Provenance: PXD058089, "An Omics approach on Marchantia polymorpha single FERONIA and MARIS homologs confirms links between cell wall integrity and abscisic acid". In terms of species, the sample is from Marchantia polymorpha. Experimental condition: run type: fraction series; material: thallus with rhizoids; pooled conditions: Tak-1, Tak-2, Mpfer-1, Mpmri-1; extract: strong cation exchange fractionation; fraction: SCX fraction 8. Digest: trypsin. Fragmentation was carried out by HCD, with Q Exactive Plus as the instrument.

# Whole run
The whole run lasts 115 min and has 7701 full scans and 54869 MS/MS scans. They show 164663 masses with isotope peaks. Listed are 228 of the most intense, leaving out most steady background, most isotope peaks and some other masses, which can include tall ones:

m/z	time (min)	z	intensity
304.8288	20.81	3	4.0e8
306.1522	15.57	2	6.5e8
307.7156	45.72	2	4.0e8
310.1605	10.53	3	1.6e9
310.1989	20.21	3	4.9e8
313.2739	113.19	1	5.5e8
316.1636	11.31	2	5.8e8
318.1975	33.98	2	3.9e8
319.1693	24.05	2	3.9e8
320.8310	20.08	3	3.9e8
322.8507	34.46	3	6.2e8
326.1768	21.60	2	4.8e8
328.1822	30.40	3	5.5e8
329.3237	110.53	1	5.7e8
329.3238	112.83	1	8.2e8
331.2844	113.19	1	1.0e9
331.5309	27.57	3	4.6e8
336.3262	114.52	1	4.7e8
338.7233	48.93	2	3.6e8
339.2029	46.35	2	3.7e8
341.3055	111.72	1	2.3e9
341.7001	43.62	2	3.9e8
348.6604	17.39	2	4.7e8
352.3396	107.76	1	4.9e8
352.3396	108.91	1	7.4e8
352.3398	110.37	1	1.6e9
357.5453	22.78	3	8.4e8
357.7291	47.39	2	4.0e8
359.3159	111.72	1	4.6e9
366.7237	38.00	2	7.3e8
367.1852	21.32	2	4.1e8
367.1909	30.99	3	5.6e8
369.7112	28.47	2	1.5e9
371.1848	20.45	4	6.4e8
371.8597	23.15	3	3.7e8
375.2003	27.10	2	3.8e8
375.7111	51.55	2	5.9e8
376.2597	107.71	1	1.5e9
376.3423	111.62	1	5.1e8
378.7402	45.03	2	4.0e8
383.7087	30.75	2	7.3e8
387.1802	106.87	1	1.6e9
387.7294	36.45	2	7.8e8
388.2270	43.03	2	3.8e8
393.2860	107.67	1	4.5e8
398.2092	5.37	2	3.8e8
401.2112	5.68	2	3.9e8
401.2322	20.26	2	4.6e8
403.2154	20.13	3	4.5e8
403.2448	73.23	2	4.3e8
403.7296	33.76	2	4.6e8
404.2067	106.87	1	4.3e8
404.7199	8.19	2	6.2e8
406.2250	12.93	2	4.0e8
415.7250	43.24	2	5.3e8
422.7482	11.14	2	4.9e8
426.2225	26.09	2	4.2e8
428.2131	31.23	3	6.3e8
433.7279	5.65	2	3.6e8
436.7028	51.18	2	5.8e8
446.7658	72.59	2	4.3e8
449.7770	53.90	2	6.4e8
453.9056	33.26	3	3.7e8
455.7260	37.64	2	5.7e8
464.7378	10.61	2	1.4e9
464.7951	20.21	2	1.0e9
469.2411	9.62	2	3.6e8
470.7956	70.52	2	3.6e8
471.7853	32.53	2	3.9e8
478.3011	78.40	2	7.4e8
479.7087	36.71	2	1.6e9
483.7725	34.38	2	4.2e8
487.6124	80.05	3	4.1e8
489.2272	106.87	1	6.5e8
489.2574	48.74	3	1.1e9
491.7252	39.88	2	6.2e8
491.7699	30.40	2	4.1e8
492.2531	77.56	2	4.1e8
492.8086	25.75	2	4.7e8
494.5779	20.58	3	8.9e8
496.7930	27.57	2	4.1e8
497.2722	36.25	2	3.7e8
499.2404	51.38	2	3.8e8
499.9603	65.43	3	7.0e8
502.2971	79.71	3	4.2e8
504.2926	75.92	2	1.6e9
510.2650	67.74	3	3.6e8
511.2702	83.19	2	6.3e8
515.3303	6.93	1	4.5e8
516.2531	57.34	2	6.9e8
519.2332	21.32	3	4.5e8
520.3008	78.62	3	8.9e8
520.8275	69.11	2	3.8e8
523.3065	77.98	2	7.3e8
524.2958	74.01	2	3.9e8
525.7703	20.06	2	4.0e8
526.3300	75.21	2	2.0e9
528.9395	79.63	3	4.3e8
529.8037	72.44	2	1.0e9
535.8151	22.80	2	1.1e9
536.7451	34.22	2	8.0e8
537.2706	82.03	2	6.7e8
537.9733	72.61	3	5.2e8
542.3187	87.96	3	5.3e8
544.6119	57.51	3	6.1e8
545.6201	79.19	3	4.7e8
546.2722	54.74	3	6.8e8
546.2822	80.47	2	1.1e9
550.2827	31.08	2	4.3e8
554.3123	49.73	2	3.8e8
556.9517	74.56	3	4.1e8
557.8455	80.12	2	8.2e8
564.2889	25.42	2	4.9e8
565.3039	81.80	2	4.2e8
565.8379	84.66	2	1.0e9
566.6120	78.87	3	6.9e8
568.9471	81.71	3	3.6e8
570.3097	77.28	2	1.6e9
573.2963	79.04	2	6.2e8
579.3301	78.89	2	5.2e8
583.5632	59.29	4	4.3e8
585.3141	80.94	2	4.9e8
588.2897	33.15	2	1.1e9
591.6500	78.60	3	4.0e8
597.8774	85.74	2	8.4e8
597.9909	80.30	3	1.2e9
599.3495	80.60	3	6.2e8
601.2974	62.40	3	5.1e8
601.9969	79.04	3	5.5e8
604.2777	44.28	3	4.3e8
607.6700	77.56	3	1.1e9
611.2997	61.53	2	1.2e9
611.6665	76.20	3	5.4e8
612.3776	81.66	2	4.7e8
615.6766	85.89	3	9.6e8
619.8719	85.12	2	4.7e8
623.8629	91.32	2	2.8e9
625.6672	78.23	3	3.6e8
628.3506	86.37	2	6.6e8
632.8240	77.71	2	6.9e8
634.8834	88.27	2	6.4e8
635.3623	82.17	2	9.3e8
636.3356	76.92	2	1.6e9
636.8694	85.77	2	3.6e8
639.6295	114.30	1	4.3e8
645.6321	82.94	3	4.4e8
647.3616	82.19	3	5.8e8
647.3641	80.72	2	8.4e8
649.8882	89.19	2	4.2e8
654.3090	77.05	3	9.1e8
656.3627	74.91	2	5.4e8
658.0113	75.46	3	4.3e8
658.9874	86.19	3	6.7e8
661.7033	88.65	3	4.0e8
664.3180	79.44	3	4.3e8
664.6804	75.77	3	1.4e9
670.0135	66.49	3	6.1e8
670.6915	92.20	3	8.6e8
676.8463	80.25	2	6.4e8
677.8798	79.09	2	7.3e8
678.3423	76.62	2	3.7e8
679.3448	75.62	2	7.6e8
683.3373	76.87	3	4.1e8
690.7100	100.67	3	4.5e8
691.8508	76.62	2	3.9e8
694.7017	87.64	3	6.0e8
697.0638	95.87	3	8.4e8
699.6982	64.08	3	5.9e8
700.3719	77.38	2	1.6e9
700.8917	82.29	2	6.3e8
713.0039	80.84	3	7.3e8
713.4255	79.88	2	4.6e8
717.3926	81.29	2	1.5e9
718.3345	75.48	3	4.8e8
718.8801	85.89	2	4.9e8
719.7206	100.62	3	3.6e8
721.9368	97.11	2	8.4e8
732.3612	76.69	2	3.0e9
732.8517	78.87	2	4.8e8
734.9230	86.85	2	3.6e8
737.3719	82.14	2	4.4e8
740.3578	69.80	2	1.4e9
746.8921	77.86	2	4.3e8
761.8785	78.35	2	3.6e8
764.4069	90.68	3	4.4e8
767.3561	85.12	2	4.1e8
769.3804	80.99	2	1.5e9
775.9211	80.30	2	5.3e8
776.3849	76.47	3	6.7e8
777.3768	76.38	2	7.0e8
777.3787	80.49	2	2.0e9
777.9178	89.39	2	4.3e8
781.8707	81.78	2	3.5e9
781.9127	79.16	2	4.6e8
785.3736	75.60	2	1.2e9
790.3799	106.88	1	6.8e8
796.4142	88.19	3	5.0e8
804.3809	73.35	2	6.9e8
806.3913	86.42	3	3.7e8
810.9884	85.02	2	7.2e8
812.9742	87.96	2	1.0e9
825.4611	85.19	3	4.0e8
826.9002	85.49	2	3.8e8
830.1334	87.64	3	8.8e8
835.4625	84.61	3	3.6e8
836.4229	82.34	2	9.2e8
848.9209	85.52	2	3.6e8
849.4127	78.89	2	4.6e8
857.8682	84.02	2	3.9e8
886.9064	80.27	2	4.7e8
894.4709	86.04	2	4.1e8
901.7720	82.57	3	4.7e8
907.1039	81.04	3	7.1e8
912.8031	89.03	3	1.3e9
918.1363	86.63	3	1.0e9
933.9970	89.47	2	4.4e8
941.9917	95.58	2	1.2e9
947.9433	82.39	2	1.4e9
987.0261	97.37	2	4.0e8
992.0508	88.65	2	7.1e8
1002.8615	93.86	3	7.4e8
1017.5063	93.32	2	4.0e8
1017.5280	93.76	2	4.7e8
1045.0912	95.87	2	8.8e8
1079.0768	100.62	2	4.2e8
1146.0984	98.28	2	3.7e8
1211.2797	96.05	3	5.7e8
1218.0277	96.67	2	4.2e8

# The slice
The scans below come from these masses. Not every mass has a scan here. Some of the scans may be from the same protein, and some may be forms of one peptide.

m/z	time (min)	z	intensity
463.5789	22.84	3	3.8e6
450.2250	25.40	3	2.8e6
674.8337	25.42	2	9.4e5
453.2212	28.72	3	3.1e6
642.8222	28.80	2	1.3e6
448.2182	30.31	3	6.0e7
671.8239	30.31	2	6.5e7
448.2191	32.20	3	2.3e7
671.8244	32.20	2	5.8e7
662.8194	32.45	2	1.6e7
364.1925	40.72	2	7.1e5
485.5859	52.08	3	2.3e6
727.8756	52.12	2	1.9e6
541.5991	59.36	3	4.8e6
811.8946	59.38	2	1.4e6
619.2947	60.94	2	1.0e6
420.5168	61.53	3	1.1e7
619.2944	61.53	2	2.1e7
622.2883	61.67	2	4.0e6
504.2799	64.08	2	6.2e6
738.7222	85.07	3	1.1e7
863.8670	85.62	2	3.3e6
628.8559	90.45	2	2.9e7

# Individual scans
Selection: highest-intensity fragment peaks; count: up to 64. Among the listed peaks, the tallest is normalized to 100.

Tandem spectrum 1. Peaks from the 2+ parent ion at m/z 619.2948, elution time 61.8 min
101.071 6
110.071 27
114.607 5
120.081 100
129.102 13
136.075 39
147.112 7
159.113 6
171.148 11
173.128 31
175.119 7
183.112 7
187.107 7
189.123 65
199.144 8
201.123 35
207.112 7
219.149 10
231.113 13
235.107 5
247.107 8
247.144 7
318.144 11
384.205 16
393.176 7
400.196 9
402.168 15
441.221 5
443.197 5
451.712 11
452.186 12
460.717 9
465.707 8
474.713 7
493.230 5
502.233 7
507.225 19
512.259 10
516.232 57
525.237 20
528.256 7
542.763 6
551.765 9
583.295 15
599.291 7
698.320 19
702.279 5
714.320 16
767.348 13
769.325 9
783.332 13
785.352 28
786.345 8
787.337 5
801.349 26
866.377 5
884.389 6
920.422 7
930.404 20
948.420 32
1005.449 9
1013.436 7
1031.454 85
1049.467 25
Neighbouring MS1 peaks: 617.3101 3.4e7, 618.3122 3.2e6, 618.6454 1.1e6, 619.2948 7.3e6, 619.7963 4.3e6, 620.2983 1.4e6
Peak annotations: none made
Sequence: unidentified

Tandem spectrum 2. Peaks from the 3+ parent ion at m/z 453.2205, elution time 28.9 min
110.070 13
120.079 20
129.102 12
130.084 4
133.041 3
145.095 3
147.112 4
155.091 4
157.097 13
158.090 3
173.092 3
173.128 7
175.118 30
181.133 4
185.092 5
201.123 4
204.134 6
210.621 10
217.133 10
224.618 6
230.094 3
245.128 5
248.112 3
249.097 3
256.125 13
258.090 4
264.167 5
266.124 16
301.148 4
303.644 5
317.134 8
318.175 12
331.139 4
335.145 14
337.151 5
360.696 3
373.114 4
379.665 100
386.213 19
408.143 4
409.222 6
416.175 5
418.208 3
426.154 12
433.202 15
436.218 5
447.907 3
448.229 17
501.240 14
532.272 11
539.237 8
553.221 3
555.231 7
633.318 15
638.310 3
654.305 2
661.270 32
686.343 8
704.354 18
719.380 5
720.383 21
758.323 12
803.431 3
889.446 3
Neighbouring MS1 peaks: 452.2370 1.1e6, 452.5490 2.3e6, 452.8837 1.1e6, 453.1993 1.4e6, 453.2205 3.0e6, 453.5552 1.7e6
Peak annotations: none made
Sequence: unknown

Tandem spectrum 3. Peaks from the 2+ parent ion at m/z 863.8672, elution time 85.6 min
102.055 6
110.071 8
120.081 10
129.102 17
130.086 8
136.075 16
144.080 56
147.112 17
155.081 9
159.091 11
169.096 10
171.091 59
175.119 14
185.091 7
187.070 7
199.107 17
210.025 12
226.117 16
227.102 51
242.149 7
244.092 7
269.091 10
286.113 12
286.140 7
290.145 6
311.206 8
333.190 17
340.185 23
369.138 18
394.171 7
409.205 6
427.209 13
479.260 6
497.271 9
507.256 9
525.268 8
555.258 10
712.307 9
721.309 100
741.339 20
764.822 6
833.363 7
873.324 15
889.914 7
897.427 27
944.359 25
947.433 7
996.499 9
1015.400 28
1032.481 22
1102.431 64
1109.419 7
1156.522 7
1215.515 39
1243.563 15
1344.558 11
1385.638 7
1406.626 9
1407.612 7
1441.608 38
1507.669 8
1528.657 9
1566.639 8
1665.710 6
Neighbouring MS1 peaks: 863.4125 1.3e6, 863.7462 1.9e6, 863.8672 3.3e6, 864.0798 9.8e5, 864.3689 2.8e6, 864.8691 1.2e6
Peak annotations: none made
Sequence: unknown

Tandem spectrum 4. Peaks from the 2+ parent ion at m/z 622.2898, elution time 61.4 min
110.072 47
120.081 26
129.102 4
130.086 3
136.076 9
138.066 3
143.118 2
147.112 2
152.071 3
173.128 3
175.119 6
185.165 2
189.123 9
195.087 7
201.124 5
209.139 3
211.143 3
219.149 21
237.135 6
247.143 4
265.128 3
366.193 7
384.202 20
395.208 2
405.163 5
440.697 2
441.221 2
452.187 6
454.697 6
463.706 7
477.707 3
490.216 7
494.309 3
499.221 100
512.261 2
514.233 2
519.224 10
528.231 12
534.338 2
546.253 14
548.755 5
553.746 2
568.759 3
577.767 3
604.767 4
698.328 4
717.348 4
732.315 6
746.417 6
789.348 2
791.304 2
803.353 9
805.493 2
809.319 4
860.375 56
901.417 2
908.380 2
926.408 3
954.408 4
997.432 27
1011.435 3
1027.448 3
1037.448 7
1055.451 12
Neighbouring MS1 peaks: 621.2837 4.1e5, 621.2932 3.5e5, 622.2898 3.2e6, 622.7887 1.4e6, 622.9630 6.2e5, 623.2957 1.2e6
Peak annotations: none made
Sequence: no reliable match

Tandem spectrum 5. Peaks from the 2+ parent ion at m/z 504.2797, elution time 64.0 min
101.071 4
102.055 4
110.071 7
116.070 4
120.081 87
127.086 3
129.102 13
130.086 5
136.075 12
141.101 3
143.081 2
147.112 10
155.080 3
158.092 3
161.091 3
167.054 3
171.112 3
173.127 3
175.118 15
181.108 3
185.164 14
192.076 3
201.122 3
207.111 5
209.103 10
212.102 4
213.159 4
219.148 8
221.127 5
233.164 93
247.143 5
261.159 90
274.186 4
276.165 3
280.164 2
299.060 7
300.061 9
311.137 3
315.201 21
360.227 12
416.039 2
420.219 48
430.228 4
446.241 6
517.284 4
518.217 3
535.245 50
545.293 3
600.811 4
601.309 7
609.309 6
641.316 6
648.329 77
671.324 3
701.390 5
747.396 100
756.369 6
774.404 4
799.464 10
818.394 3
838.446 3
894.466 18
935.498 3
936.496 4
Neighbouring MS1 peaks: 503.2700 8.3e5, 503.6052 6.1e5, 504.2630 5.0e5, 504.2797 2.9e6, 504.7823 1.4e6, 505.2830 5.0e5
Peak annotations: y1 +R (175.12), y2 +T (276.17), y4 +GS (420.22), y5 +D (535.25), y6 +I (648.33), y7 +V (747.40), y8 +F (894.47), b2 +LF (261.16), b3 +V (360.23), y1-NH3 (158.09), y5-NH3 (518.22), a2 (233.16), internal-VI-CO (185.16), internal-VI (213.16), internal-FV-CO (219.15), internal-FV (247.14), imm(F) (120.08)
Sequence: LFVIDGSTR (confident)
Source protein: CAAX prenyl protease 1 N-terminal domain-containing protein (AXG93_1774s1490, A0A176W1Y4)

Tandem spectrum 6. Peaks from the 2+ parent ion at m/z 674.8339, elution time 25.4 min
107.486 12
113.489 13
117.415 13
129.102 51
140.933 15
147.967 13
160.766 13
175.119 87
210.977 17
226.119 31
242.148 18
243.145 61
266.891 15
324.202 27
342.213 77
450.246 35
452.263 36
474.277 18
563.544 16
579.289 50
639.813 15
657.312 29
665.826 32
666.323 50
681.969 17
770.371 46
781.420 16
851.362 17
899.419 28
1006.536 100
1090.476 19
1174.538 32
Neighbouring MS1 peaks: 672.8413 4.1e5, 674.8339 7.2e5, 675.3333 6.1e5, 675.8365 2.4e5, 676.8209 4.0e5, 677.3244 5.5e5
Peak annotations: y1 +R (175.12), y3 +FQ (450.25), y4 +E (579.29), b2 +LQ (242.15), b6 (770.37), b7 +E (899.42), b9 +FQ (1174.54), y8-NH3 (1090.48), a3 (342.21), precursor-H2O²⁺ (665.83), precursor-NH3²⁺ (666.32)
Sequence: LQQERDEFQR (fairly confident)
Source protein: Uncharacterized protein (AXG93_3217s1250, A0A176VWC8)

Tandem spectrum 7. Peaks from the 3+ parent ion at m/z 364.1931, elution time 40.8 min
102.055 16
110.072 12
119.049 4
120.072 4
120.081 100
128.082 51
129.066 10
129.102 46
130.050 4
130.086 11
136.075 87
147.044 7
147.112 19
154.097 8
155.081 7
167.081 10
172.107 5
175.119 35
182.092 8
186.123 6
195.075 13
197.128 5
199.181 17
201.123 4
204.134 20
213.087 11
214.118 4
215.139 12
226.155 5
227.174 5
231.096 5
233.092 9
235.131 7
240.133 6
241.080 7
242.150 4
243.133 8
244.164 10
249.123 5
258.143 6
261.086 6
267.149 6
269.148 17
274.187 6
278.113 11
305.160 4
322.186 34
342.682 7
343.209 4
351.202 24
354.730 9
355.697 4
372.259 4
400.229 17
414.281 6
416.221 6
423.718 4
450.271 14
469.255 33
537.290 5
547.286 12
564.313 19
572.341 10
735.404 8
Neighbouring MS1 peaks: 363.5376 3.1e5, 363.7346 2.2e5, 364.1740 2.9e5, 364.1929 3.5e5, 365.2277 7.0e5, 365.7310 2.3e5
Peak annotations: none made
Sequence: no peptide assigned

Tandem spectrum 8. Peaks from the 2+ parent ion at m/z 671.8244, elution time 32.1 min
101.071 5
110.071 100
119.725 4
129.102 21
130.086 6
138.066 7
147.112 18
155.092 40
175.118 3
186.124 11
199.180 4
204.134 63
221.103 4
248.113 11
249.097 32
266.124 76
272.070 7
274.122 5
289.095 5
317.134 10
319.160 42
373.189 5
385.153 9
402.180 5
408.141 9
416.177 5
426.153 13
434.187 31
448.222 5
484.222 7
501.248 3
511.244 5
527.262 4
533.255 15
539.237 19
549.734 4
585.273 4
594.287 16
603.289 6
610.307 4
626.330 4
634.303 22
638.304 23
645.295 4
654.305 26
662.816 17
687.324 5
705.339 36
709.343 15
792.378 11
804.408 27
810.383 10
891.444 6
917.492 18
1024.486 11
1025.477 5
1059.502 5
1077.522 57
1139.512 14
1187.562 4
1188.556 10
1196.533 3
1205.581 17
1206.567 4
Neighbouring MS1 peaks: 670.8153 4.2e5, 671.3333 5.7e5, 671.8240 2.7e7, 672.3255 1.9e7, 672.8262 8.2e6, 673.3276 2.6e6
Peak annotations: y1 +K (147.11), y2 +G (204.13), y3 +N[Deamidated] (319.16), y4 +D (434.19), y5 +V (533.26), y6 +T (634.30), y7 +A (705.34), y8 +V (804.41), y9 +I (917.49), y10 +C[Carbamidomethyl] (1077.52), y11 +Q (1205.58), y11²⁺ (603.29), b2 +HQ (266.12), b3 +C[Carbamidomethyl] (426.15), b4 +I (539.24), b5 +V (638.30), b6 +A (709.34), b7 +T (810.38), b9 +VD (1024.49), b10 +N[Deamidated] (1139.51), b11 +G (1196.53), y1-H2O (129.10), y1-NH3 (130.09), y2-H2O (186.12), y4-H2O (416.18), y7-H2O (687.32), y10-H2O (1059.50), y11-H2O (1187.56), y11-NH3 (1188.56), y11-H2O²⁺ (594.29), b2-H2O (248.11), b2-NH3 (249.10), b3-H2O (408.14), b7-H2O (792.38), b8-H2O (891.44), a4 (511.24), a5 (610.31), precursor-H2O²⁺ (662.82), internal-C[Carbamidomethyl]I (274.12), internal-QC[Carbamidomethyl] (289.10), internal-C[Carbamidomethyl]IV (373.19), internal-QC[Carbamidomethyl]I (402.18), internal-QC[Carbamidomethyl]IV (501.25), imm(Q) (101.07), imm(H) (110.07)
Sequence: HQC[Carbamidomethyl]IVATVDN[Deamidated]GK (confident)
Source protein: 23 kDa subunit of oxygen evolving system of photosystem II (AXG93_509s1060, A0A176W9F6)

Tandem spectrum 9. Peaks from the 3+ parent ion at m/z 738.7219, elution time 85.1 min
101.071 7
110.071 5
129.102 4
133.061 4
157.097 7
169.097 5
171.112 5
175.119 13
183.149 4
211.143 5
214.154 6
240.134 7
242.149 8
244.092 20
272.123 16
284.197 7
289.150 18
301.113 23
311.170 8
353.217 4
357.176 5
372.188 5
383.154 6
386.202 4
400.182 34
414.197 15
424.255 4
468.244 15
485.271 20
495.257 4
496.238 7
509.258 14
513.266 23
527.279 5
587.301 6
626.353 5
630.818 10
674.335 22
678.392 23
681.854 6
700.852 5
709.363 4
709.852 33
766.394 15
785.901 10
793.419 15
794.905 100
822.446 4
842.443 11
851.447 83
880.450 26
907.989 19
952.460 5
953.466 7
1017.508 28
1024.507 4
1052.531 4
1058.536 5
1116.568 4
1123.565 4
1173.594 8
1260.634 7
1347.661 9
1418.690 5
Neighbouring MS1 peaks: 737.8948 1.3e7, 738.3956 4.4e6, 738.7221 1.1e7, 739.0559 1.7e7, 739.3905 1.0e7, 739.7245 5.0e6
Peak annotations: y1 +R (175.12), y6 (678.39), y7 +N[Deamidated] (793.42), y8 +S (880.45), y9 +H (1017.51), y9²⁺ (509.26), y10 +V (1116.57), y11 +G (1173.59), y11²⁺ (587.30), y12 +S (1260.63), y12²⁺ (630.82), y13 +S (1347.66), y13²⁺ (674.34), y14 +A (1418.69), y14²⁺ (709.85), y15²⁺ +L (766.39), y16²⁺ +G (794.91), y17²⁺ +I (851.45), y18²⁺ +I (907.99), b2 +VG (157.10), b3 +D (272.12), b4 +Q (400.18), b5 +I (513.27), b6 +I (626.35), y14-H2O²⁺ (700.85), y16-H2O²⁺ (785.90), y17-H2O²⁺ (842.44), b4-NH3 (383.15), b5-H2O (495.26), b5-NH3 (496.24), a2 (129.10), a4 (372.19), a5 (485.27), internal-IG (171.11), internal-QI-CO (214.15), internal-QI (242.15), internal-DQ (244.09), internal-IIG (284.20), internal-GDQ (301.11), internal-DQI (357.18), internal-GDQI (414.20), imm(Q) (101.07), imm(H) (110.07)
Sequence: VGDQIIGLASSGVHSN[Deamidated]GFSLVR (confident)
Source protein: phosphoribosylformylglycinamidine cyclo-ligase (AXG93_4875s1340, A0A176WNI2)

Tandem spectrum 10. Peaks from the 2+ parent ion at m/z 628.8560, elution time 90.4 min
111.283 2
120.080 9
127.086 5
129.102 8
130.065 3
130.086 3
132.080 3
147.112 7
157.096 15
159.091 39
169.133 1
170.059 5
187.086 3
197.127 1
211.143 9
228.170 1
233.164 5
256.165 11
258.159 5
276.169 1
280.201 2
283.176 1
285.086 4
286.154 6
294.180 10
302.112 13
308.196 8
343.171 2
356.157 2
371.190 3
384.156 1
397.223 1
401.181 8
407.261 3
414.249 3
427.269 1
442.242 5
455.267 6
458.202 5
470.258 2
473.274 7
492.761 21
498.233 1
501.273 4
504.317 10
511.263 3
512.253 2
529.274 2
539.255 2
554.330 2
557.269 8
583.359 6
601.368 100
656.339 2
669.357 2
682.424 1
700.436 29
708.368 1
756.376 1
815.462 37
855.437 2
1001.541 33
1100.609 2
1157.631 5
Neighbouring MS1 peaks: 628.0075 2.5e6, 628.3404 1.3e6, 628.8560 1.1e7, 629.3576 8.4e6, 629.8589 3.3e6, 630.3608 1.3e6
Peak annotations: y1 +K (147.11), y2 +F (294.18), y3 +I (407.26), y4 +P (504.32), y5 +P (601.37), y6 +V (700.44), y7 +D (815.46), y8 +W (1001.54), y8²⁺ (501.27), y9 +V (1100.61), y10 +G (1157.63), b2 +VG (157.10), b3 +V (256.17), b4 +W (442.24), b5 +D (557.27), b6 +V (656.34), y1-NH3 (130.09), y2-H2O (276.17), y8-NH3²⁺ (492.76), b5-H2O (539.26), a2 (129.10), a3 (228.17), a4 (414.25), a5 (529.27), internal-VP-CO (169.13), internal-VP (197.13), internal-PI (211.14), internal-VW-CO (258.16), internal-VW (286.15), internal-WD (302.11), internal-PPI (308.20), internal-VWD (401.18), internal-PPIF (455.27), internal-GVWD (458.20), internal-WDVP (498.23), imm(F) (120.08), imm(W) (159.09)
Sequence: VGVWDVPPIFK (confident)
Source protein: phosphoribosylformylglycinamidine cyclo-ligase (AXG93_4875s1340, A0A176WNI2)

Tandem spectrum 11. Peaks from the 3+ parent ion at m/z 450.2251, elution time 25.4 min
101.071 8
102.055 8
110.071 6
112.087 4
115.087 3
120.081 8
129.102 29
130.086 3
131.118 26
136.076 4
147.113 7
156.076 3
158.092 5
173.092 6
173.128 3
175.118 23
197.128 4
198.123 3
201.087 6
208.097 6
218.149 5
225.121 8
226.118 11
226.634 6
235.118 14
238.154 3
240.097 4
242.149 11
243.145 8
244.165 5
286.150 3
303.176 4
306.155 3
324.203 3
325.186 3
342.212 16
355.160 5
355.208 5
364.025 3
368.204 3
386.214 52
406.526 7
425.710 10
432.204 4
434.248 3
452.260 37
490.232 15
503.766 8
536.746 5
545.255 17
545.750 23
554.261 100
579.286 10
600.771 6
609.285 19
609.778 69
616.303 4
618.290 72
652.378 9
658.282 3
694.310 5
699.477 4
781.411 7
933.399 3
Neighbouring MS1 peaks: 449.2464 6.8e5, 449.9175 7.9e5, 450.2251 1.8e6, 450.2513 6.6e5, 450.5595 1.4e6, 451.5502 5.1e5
Same neutral mass as scan 6, at another charge and at about the same time. Recurring here: that scan's b2, y1 and y4.
Peak annotations: y1 +R (175.12), y2 +Q (303.18), y4 +EF (579.29), y5 +D (694.31), y6²⁺ +R (425.71), y7²⁺ +E (490.23), y8²⁺ +Q (554.26), y9²⁺ +Q (618.29), b2 +LQ (242.15), y1-NH3 (158.09), y2-NH3 (286.15), y8-H2O²⁺ (545.26), y8-NH3²⁺ (545.75), y9-H2O²⁺ (609.29), y9-NH3²⁺ (609.78), b2-NH3 (225.12), a3 (342.21), imm(Q) (101.07), imm(E) (102.06), imm(R-NH3) (112.09), imm(F) (120.08)
Sequence: LQQERDEFQR (confident)
Source protein: Uncharacterized protein (AXG93_3217s1250, A0A176VWC8)

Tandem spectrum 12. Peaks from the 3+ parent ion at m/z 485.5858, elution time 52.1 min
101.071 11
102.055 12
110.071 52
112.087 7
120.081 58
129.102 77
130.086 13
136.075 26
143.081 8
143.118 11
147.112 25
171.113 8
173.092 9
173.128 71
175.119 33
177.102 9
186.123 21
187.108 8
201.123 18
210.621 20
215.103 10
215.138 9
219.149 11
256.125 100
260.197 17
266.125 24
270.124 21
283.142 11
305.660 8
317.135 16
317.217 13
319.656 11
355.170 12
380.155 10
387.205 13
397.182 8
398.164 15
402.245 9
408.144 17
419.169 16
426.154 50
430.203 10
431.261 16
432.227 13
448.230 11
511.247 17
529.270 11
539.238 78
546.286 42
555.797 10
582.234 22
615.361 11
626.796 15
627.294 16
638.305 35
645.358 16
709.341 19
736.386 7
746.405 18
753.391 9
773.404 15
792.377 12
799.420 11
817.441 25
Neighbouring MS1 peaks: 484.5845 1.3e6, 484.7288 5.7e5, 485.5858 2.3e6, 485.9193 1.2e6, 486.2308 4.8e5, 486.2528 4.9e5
Relative to scan 8, the neutral mass is about 112.10 Da heavier. Shared peaks include that scan's b2, b3, b4, b5 and b6. Shifted by that mass: that scan's y3 to 431.26 (y4 here), y4 to 546.29 (y5 here), y5 to 645.36 (y6 here), y6 to 746.41 (y7 here), y7 to 817.44 (y8 here).
Peak annotations: y2 +KL (260.20), y3 +G (317.22), y4 +N (431.26), y5 +D (546.29), y6 +V (645.36), y7 +T (746.41), y8 +A (817.44), b2 +HQ (266.13), b3 +C[Carbamidomethyl] (426.15), b4 +I (539.24), b4²⁺ (270.12), b5 +V (638.31), b5²⁺ (319.66), b6 +A (709.34), b6²⁺ (355.17), y8-H2O (799.42), b3-H2O (408.14), b7-H2O (792.38), b7-NH3²⁺ (397.18), a3 (398.16), a4 (511.25), imm(Q) (101.07), imm(H) (110.07)
Sequence: HQC[Carbamidomethyl]IVATVDNGKL (confident)
Source protein: 23 kDa subunit of oxygen evolving system of photosystem II (AXG93_509s1060, A0A176W9F6)

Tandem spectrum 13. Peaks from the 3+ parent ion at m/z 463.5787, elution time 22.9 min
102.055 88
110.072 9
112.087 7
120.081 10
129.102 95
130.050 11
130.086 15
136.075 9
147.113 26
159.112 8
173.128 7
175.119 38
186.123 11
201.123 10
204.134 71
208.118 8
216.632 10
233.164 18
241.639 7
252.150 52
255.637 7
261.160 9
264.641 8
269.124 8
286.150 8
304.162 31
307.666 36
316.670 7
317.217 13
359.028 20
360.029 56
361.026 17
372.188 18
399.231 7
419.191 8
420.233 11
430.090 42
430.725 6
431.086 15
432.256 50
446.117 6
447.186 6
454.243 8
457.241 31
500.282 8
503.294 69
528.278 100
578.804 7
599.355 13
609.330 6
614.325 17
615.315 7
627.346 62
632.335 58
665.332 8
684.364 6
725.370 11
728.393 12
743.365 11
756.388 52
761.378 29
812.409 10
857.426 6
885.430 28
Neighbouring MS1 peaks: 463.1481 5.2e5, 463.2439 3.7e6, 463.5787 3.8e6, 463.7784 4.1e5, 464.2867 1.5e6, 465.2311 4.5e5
Peak annotations: y1 +R (175.12), y2 +E (304.16), y3 +K (432.26), y3²⁺ (216.63), y4 +A (503.29), y4²⁺ (252.15), y5 +E (632.34), y5²⁺ (316.67), y6 +E (761.38), y7²⁺ +V (430.73), b2 +ER (286.15), b3 +L (399.23), b4 +E (528.28), b4²⁺ (264.64), b5 +V (627.35), b6 +E (756.39), b7 +E (885.43), y3-NH3²⁺ (208.12), y5-H2O (614.33), y5-NH3 (615.32), y5-H2O²⁺ (307.67), y6-H2O (743.37), y6-H2O²⁺ (372.19), b2-NH3 (269.12), b4-H2O²⁺ (255.64), b5-H2O (609.33), a1 (102.06), a4 (500.28), a5 (599.36), a6 (728.39), precursor-H2O³⁺ (457.24), imm(R-NH3) (112.09)
Sequence: ERLEVEEAKER at M+1 (confident)
Source protein: Uncharacterized protein (AXG93_3217s1250, A0A176VWC8)

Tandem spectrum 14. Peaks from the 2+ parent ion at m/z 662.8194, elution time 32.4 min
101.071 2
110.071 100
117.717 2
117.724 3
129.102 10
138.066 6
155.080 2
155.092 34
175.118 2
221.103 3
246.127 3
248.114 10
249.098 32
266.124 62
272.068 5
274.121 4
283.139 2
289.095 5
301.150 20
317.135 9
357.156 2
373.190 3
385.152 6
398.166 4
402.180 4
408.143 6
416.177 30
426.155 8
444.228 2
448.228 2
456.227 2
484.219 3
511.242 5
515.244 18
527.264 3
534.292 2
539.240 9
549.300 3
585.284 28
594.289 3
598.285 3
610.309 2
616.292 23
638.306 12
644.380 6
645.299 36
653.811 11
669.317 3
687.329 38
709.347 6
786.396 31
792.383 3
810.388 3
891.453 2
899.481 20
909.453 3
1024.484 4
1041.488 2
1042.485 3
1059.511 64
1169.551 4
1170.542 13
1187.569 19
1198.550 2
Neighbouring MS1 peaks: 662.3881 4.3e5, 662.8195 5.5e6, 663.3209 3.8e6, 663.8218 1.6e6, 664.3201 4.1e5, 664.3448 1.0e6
Relative to scan 8, this peptide measures about 18.01 Da lighter. Recurring here: that scan's b2, b3, b4, b5, b6, b7 and b9. Shifted by that mass: scan 8's y3 to 301.15, y4 to 416.18, y5 to 515.24, y6 to 616.29, y7 to 687.33.
Peak annotations: y3 +N[Ammonia-loss]GK (301.15), y4 +D (416.18), y5 +V (515.24), y6 +T (616.29), y7 +A (687.33), y8 +V (786.40), y9 +I (899.48), y10 +C[Carbamidomethyl] (1059.51), y11 +Q (1187.57), y11²⁺ (594.29), b2 +HQ (266.12), b3 +C[Carbamidomethyl] (426.16), b4 +I (539.24), b5 +V (638.31), b6 +A (709.35), b7 +T (810.39), b8 +V (909.45), b9 +D (1024.48), y1-H2O (129.10), y3-H2O (283.14), y4-H2O (398.17), y6-H2O (598.29), y7-H2O (669.32), y10-NH3 (1042.49), y11-H2O (1169.55), y11-NH3 (1170.54), y11-H2O²⁺ (585.28), b2-H2O (248.11), b2-NH3 (249.10), b3-H2O (408.14), b7-H2O (792.38), b8-H2O (891.45), a4 (511.24), a5 (610.31), precursor-H2O²⁺ (653.81), internal-C[Carbamidomethyl]I-CO (246.13), internal-C[Carbamidomethyl]I (274.12), internal-QC[Carbamidomethyl] (289.10), internal-C[Carbamidomethyl]IV (373.19), internal-QC[Carbamidomethyl]I (402.18), internal-C[Carbamidomethyl]IVA (444.23), imm(Q) (101.07), imm(H) (110.07)
Sequence: HQC[Carbamidomethyl]IVATVDN[Ammonia-loss]GK (leaning)
Source protein: 23 kDa subunit of oxygen evolving system of photosystem II (AXG93_509s1060, A0A176W9F6), if the peptide is right

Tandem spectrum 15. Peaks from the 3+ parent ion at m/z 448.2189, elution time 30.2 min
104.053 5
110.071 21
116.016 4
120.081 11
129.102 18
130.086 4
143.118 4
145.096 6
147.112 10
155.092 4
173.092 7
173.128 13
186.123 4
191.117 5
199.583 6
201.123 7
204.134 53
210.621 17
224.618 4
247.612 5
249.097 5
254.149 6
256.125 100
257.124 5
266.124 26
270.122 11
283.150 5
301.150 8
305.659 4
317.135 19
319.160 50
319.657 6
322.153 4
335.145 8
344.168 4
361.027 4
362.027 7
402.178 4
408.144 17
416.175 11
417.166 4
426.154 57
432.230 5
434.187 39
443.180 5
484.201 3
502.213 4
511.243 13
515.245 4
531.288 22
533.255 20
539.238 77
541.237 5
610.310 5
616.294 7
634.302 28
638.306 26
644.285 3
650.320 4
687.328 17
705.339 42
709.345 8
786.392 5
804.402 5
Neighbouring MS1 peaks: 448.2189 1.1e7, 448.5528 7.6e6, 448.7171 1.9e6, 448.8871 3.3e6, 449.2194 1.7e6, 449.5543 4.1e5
The same neutral mass as scan 8, at another charge, but 2 min earlier. Recurring here: that scan's y1, y2, y3, y4, y5, y6, y7 and y8.
Peak annotations: y1 +K (147.11), y2 +G (204.13), y3 +N[Deamidated] (319.16), y4 +D (434.19), y5 +V (533.26), y6 +T (634.30), y7 +A (705.34), y8 +V (804.40), b2 +HQ (266.12), b3 +C[Carbamidomethyl] (426.15), b4 +I (539.24), b4²⁺ (270.12), b5 +V (638.31), b5²⁺ (319.66), b6 +A (709.35), y1-H2O (129.10), y1-NH3 (130.09), y2-H2O (186.12), y3-H2O (301.15), y4-H2O (416.18), y5-H2O (515.25), y6-H2O (616.29), y7-H2O (687.33), y7-H2O²⁺ (344.17), y8-H2O (786.39), b2-NH3 (249.10), b3-H2O (408.14), a4 (511.24), a5 (610.31), internal-AT-CO (145.10), internal-AT (173.09), internal-TV-CO (173.13), internal-TV (201.12), internal-QC[Carbamidomethyl]I (402.18), imm(H) (110.07)
Sequence: HQC[Carbamidomethyl]IVATVDN[Deamidated]GK (confident)
Source protein: 23 kDa subunit of oxygen evolving system of photosystem II (AXG93_509s1060, A0A176W9F6)

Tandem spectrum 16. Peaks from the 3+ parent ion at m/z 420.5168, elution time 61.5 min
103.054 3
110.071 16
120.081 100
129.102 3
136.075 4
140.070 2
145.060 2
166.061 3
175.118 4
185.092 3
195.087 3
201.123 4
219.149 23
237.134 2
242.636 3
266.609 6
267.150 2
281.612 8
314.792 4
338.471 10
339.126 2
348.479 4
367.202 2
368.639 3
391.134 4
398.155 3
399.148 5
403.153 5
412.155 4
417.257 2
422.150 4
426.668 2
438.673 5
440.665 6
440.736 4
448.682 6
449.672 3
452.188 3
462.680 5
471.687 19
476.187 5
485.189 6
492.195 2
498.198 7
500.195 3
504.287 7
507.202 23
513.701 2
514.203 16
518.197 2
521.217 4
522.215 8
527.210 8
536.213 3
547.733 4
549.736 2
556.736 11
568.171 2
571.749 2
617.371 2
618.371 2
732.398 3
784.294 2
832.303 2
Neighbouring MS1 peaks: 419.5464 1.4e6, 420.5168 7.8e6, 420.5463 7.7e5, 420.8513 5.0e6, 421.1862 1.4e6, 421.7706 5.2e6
Peak annotations: y10²⁺ (507.20), y10³⁺ (338.47), y11²⁺ +V (556.74), b7²⁺ (368.64), b8²⁺ +S (412.16), b10²⁺ +FT (536.21), y10-H2O²⁺ (498.20), y11-H2O²⁺ (547.73), b8-H2O²⁺ (403.15), b10-H2O²⁺ (527.21), a2 (219.15), internal-HG (195.09), internal-TV (201.12), internal-VH (237.13), imm(H) (110.07), imm(F) (120.08)
Sequence: FVHGAADSFTVA plus a calcium ion in place of two protons (+37.947 Da), site not determined (doubtful)
Source protein: 23 kDa subunit of oxygen evolving system of photosystem II (AXG93_509s1060, A0A176W9F6), if the peptide is right

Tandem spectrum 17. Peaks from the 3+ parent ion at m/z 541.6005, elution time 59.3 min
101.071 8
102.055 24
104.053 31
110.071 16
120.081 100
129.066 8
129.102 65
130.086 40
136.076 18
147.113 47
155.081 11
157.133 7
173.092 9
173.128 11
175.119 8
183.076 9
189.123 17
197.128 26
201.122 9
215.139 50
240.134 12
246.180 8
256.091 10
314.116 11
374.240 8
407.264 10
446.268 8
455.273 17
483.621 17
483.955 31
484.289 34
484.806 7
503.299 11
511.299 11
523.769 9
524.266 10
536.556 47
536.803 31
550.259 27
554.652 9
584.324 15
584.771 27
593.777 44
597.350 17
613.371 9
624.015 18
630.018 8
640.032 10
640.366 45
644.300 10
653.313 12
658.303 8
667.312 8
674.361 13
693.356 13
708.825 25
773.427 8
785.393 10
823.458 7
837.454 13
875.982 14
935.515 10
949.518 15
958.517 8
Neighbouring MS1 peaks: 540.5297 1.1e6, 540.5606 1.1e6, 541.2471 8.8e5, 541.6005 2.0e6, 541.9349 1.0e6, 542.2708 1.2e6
Peak annotations: y2 +VA (189.12), y5 +SFT (524.27), b7 (785.39), b11²⁺ (550.26), b12²⁺ +S (593.78), b13²⁺ +F (667.31), b3-H2O (256.09), b12-H2O²⁺ (584.77), b13-H2O²⁺ (658.30), b14-H2O²⁺ (708.83), imm(E) (102.06), imm(H) (110.07), imm(F) (120.08)
Sequence: GSEKFVHGAADSFTVA (fairly confident)
Source protein: 23 kDa subunit of oxygen evolving system of photosystem II (AXG93_509s1060, A0A176W9F6)

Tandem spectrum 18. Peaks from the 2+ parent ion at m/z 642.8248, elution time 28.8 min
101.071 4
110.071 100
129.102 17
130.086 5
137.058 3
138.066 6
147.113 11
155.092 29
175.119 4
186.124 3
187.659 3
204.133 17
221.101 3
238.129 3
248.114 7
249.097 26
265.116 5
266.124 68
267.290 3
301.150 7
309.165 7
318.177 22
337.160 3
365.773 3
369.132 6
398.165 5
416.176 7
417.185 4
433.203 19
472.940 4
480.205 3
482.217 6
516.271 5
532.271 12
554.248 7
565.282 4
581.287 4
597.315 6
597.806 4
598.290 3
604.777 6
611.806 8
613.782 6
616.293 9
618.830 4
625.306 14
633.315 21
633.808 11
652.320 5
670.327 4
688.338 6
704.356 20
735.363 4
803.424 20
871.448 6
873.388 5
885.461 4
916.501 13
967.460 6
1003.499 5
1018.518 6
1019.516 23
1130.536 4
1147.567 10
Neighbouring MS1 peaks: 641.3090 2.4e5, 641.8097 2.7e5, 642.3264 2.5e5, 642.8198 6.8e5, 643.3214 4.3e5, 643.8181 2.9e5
Relative to scan 8, the neutral mass is about 58.00 Da lighter. Recurring here: scan 8's b2, y1 and y2. Moved by the same mass: that scan's y10 to 1019.52, y11 to 1147.57.
Peak annotations: y1 +K (147.11), y2 +G (204.13), y3 +N (318.18), y4 +D (433.20), y5 +V (532.27), y6 +T (633.32), y7 +A (704.36), y8 +V (803.42), y9 +I (916.50), y10 +C (1019.52), y11 +Q (1147.57), b2 +HQ (266.12), b3 +C (369.13), b4 +I (482.22), b5 +V (581.29), b6 +A (652.32), b9 +TVD (967.46), y1-H2O (129.10), y1-NH3 (130.09), y2-H2O (186.12), y3-NH3 (301.15), y4-NH3 (416.18), y6-NH3 (616.29), y11-NH3 (1130.54), y11-H2O²⁺ (565.28), b2-H2O (248.11), b2-NH3 (249.10), b7-H2O (735.36), a2 (238.13), precursor-H2O²⁺ (633.81), imm(Q) (101.07), imm(H) (110.07)
Sequence: HQCIVATVDNGK (confident)
Source protein: 23 kDa subunit of oxygen evolving system of photosystem II (AXG93_509s1060, A0A176W9F6)

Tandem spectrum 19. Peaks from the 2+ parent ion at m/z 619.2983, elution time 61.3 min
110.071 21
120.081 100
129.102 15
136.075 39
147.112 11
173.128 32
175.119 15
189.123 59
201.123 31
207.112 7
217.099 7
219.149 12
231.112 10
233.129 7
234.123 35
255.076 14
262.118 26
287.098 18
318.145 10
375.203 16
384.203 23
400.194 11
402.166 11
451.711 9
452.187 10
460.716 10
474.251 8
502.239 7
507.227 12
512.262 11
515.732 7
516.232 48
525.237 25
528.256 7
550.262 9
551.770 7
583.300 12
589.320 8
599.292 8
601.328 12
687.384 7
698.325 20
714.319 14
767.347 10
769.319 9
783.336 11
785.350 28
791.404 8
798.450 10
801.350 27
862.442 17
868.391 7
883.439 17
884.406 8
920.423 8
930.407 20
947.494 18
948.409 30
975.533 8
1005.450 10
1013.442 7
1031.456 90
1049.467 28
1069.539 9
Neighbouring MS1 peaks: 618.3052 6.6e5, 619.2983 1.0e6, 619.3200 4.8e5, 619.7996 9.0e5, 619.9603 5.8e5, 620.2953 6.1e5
Peak annotations: y2 +VA (189.12), b3 +FVH[Oxidation] (400.19), b5 +GA (528.26), b6 +A (599.29), b7 +D (714.32), b8 +S (801.35), b10 +FT (1049.47), b10²⁺ (525.24), b8-H2O (783.34), b9-H2O (930.41), b10-H2O (1031.46), b10-H2O²⁺ (516.23), a2 (219.15), internal-TV-CO (173.13), internal-TV (201.12), imm(H) (110.07), imm(F) (120.08)
Sequence: FVH[Oxidation]GAADSFTVA (leaning)
Source protein: 23 kDa subunit of oxygen evolving system of photosystem II (AXG93_509s1060, A0A176W9F6), if the peptide is right

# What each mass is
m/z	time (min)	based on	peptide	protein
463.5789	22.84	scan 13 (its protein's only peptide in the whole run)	ERLEVEEAKER at M+1	Uncharacterized protein (A0A176VWC8) (rests on one peptide)
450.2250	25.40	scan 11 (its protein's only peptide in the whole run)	LQQERDEFQR	Uncharacterized protein (A0A176VWC8) (rests on one peptide)
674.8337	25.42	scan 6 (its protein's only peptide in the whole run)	LQQERDEFQR	Uncharacterized protein (A0A176VWC8) (rests on one peptide)
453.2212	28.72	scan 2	no label	-
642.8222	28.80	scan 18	HQCIVATVDNGK	23 kDa subunit of oxygen evolving system of photosystem II (A0A176W9F6)
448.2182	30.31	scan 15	HQC[Carbamidomethyl]IVATVDN[Deamidated]GK	23 kDa subunit of oxygen evolving system of photosystem II (A0A176W9F6)
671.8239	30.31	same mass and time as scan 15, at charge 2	HQC[Carbamidomethyl]IVATVDN[Deamidated]GK	23 kDa subunit of oxygen evolving system of photosystem II (A0A176W9F6)
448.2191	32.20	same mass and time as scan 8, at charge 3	HQC[Carbamidomethyl]IVATVDN[Deamidated]GK	23 kDa subunit of oxygen evolving system of photosystem II (A0A176W9F6)
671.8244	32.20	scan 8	HQC[Carbamidomethyl]IVATVDN[Deamidated]GK	23 kDa subunit of oxygen evolving system of photosystem II (A0A176W9F6)
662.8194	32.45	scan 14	HQC[Carbamidomethyl]IVATVDN[Ammonia-loss]GK (uncertain)	23 kDa subunit of oxygen evolving system of photosystem II (A0A176W9F6), if the peptide is right
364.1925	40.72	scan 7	no label	-
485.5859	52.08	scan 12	HQC[Carbamidomethyl]IVATVDNGKL	23 kDa subunit of oxygen evolving system of photosystem II (A0A176W9F6)
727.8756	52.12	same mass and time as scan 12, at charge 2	HQC[Carbamidomethyl]IVATVDNGKL	23 kDa subunit of oxygen evolving system of photosystem II (A0A176W9F6)
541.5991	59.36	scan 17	GSEKFVHGAADSFTVA	23 kDa subunit of oxygen evolving system of photosystem II (A0A176W9F6)
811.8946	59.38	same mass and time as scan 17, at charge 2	GSEKFVHGAADSFTVA	23 kDa subunit of oxygen evolving system of photosystem II (A0A176W9F6)
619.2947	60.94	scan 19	FVH[Oxidation]GAADSFTVA (uncertain)	23 kDa subunit of oxygen evolving system of photosystem II (A0A176W9F6), if the peptide is right
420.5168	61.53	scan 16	FVHGAADSFTVA + a calcium ion in place of two protons (+37.947 Da) (site open) (only a guess)	23 kDa subunit of oxygen evolving system of photosystem II (A0A176W9F6), if the peptide is right
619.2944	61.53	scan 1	no label	-
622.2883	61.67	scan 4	no label	-
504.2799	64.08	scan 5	LFVIDGSTR	CAAX prenyl protease 1 N-terminal domain-containing protein (A0A176W1Y4)
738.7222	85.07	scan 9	VGDQIIGLASSGVHSN[Deamidated]GFSLVR	phosphoribosylformylglycinamidine cyclo-ligase (A0A176WNI2)
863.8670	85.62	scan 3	no label	-
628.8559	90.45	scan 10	VGVWDVPPIFK	phosphoribosylformylglycinamidine cyclo-ligase (A0A176WNI2)

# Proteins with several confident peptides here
- Scans 6, 11 and 13: 2 peptides of Uncharacterized protein (AXG93_3217s1250, A0A176VWC8). These scans cover residues 117-126 and 395-405 of its 796 residues.
- Scans 8, 12, 15, 17 and 18: 3 peptides of 23 kDa subunit of oxygen evolving system of photosystem II (AXG93_509s1060, A0A176W9F6). These scans cover residues 365-377 and 392-407 of its 407 residues. Scans 14, 16 and 19 may belong here too.
- Scans 9 and 10: 2 peptides of phosphoribosylformylglycinamidine cyclo-ligase (AXG93_4875s1340, A0A176WNI2). These scans cover residues 239-260 and 335-345 of its 403 residues.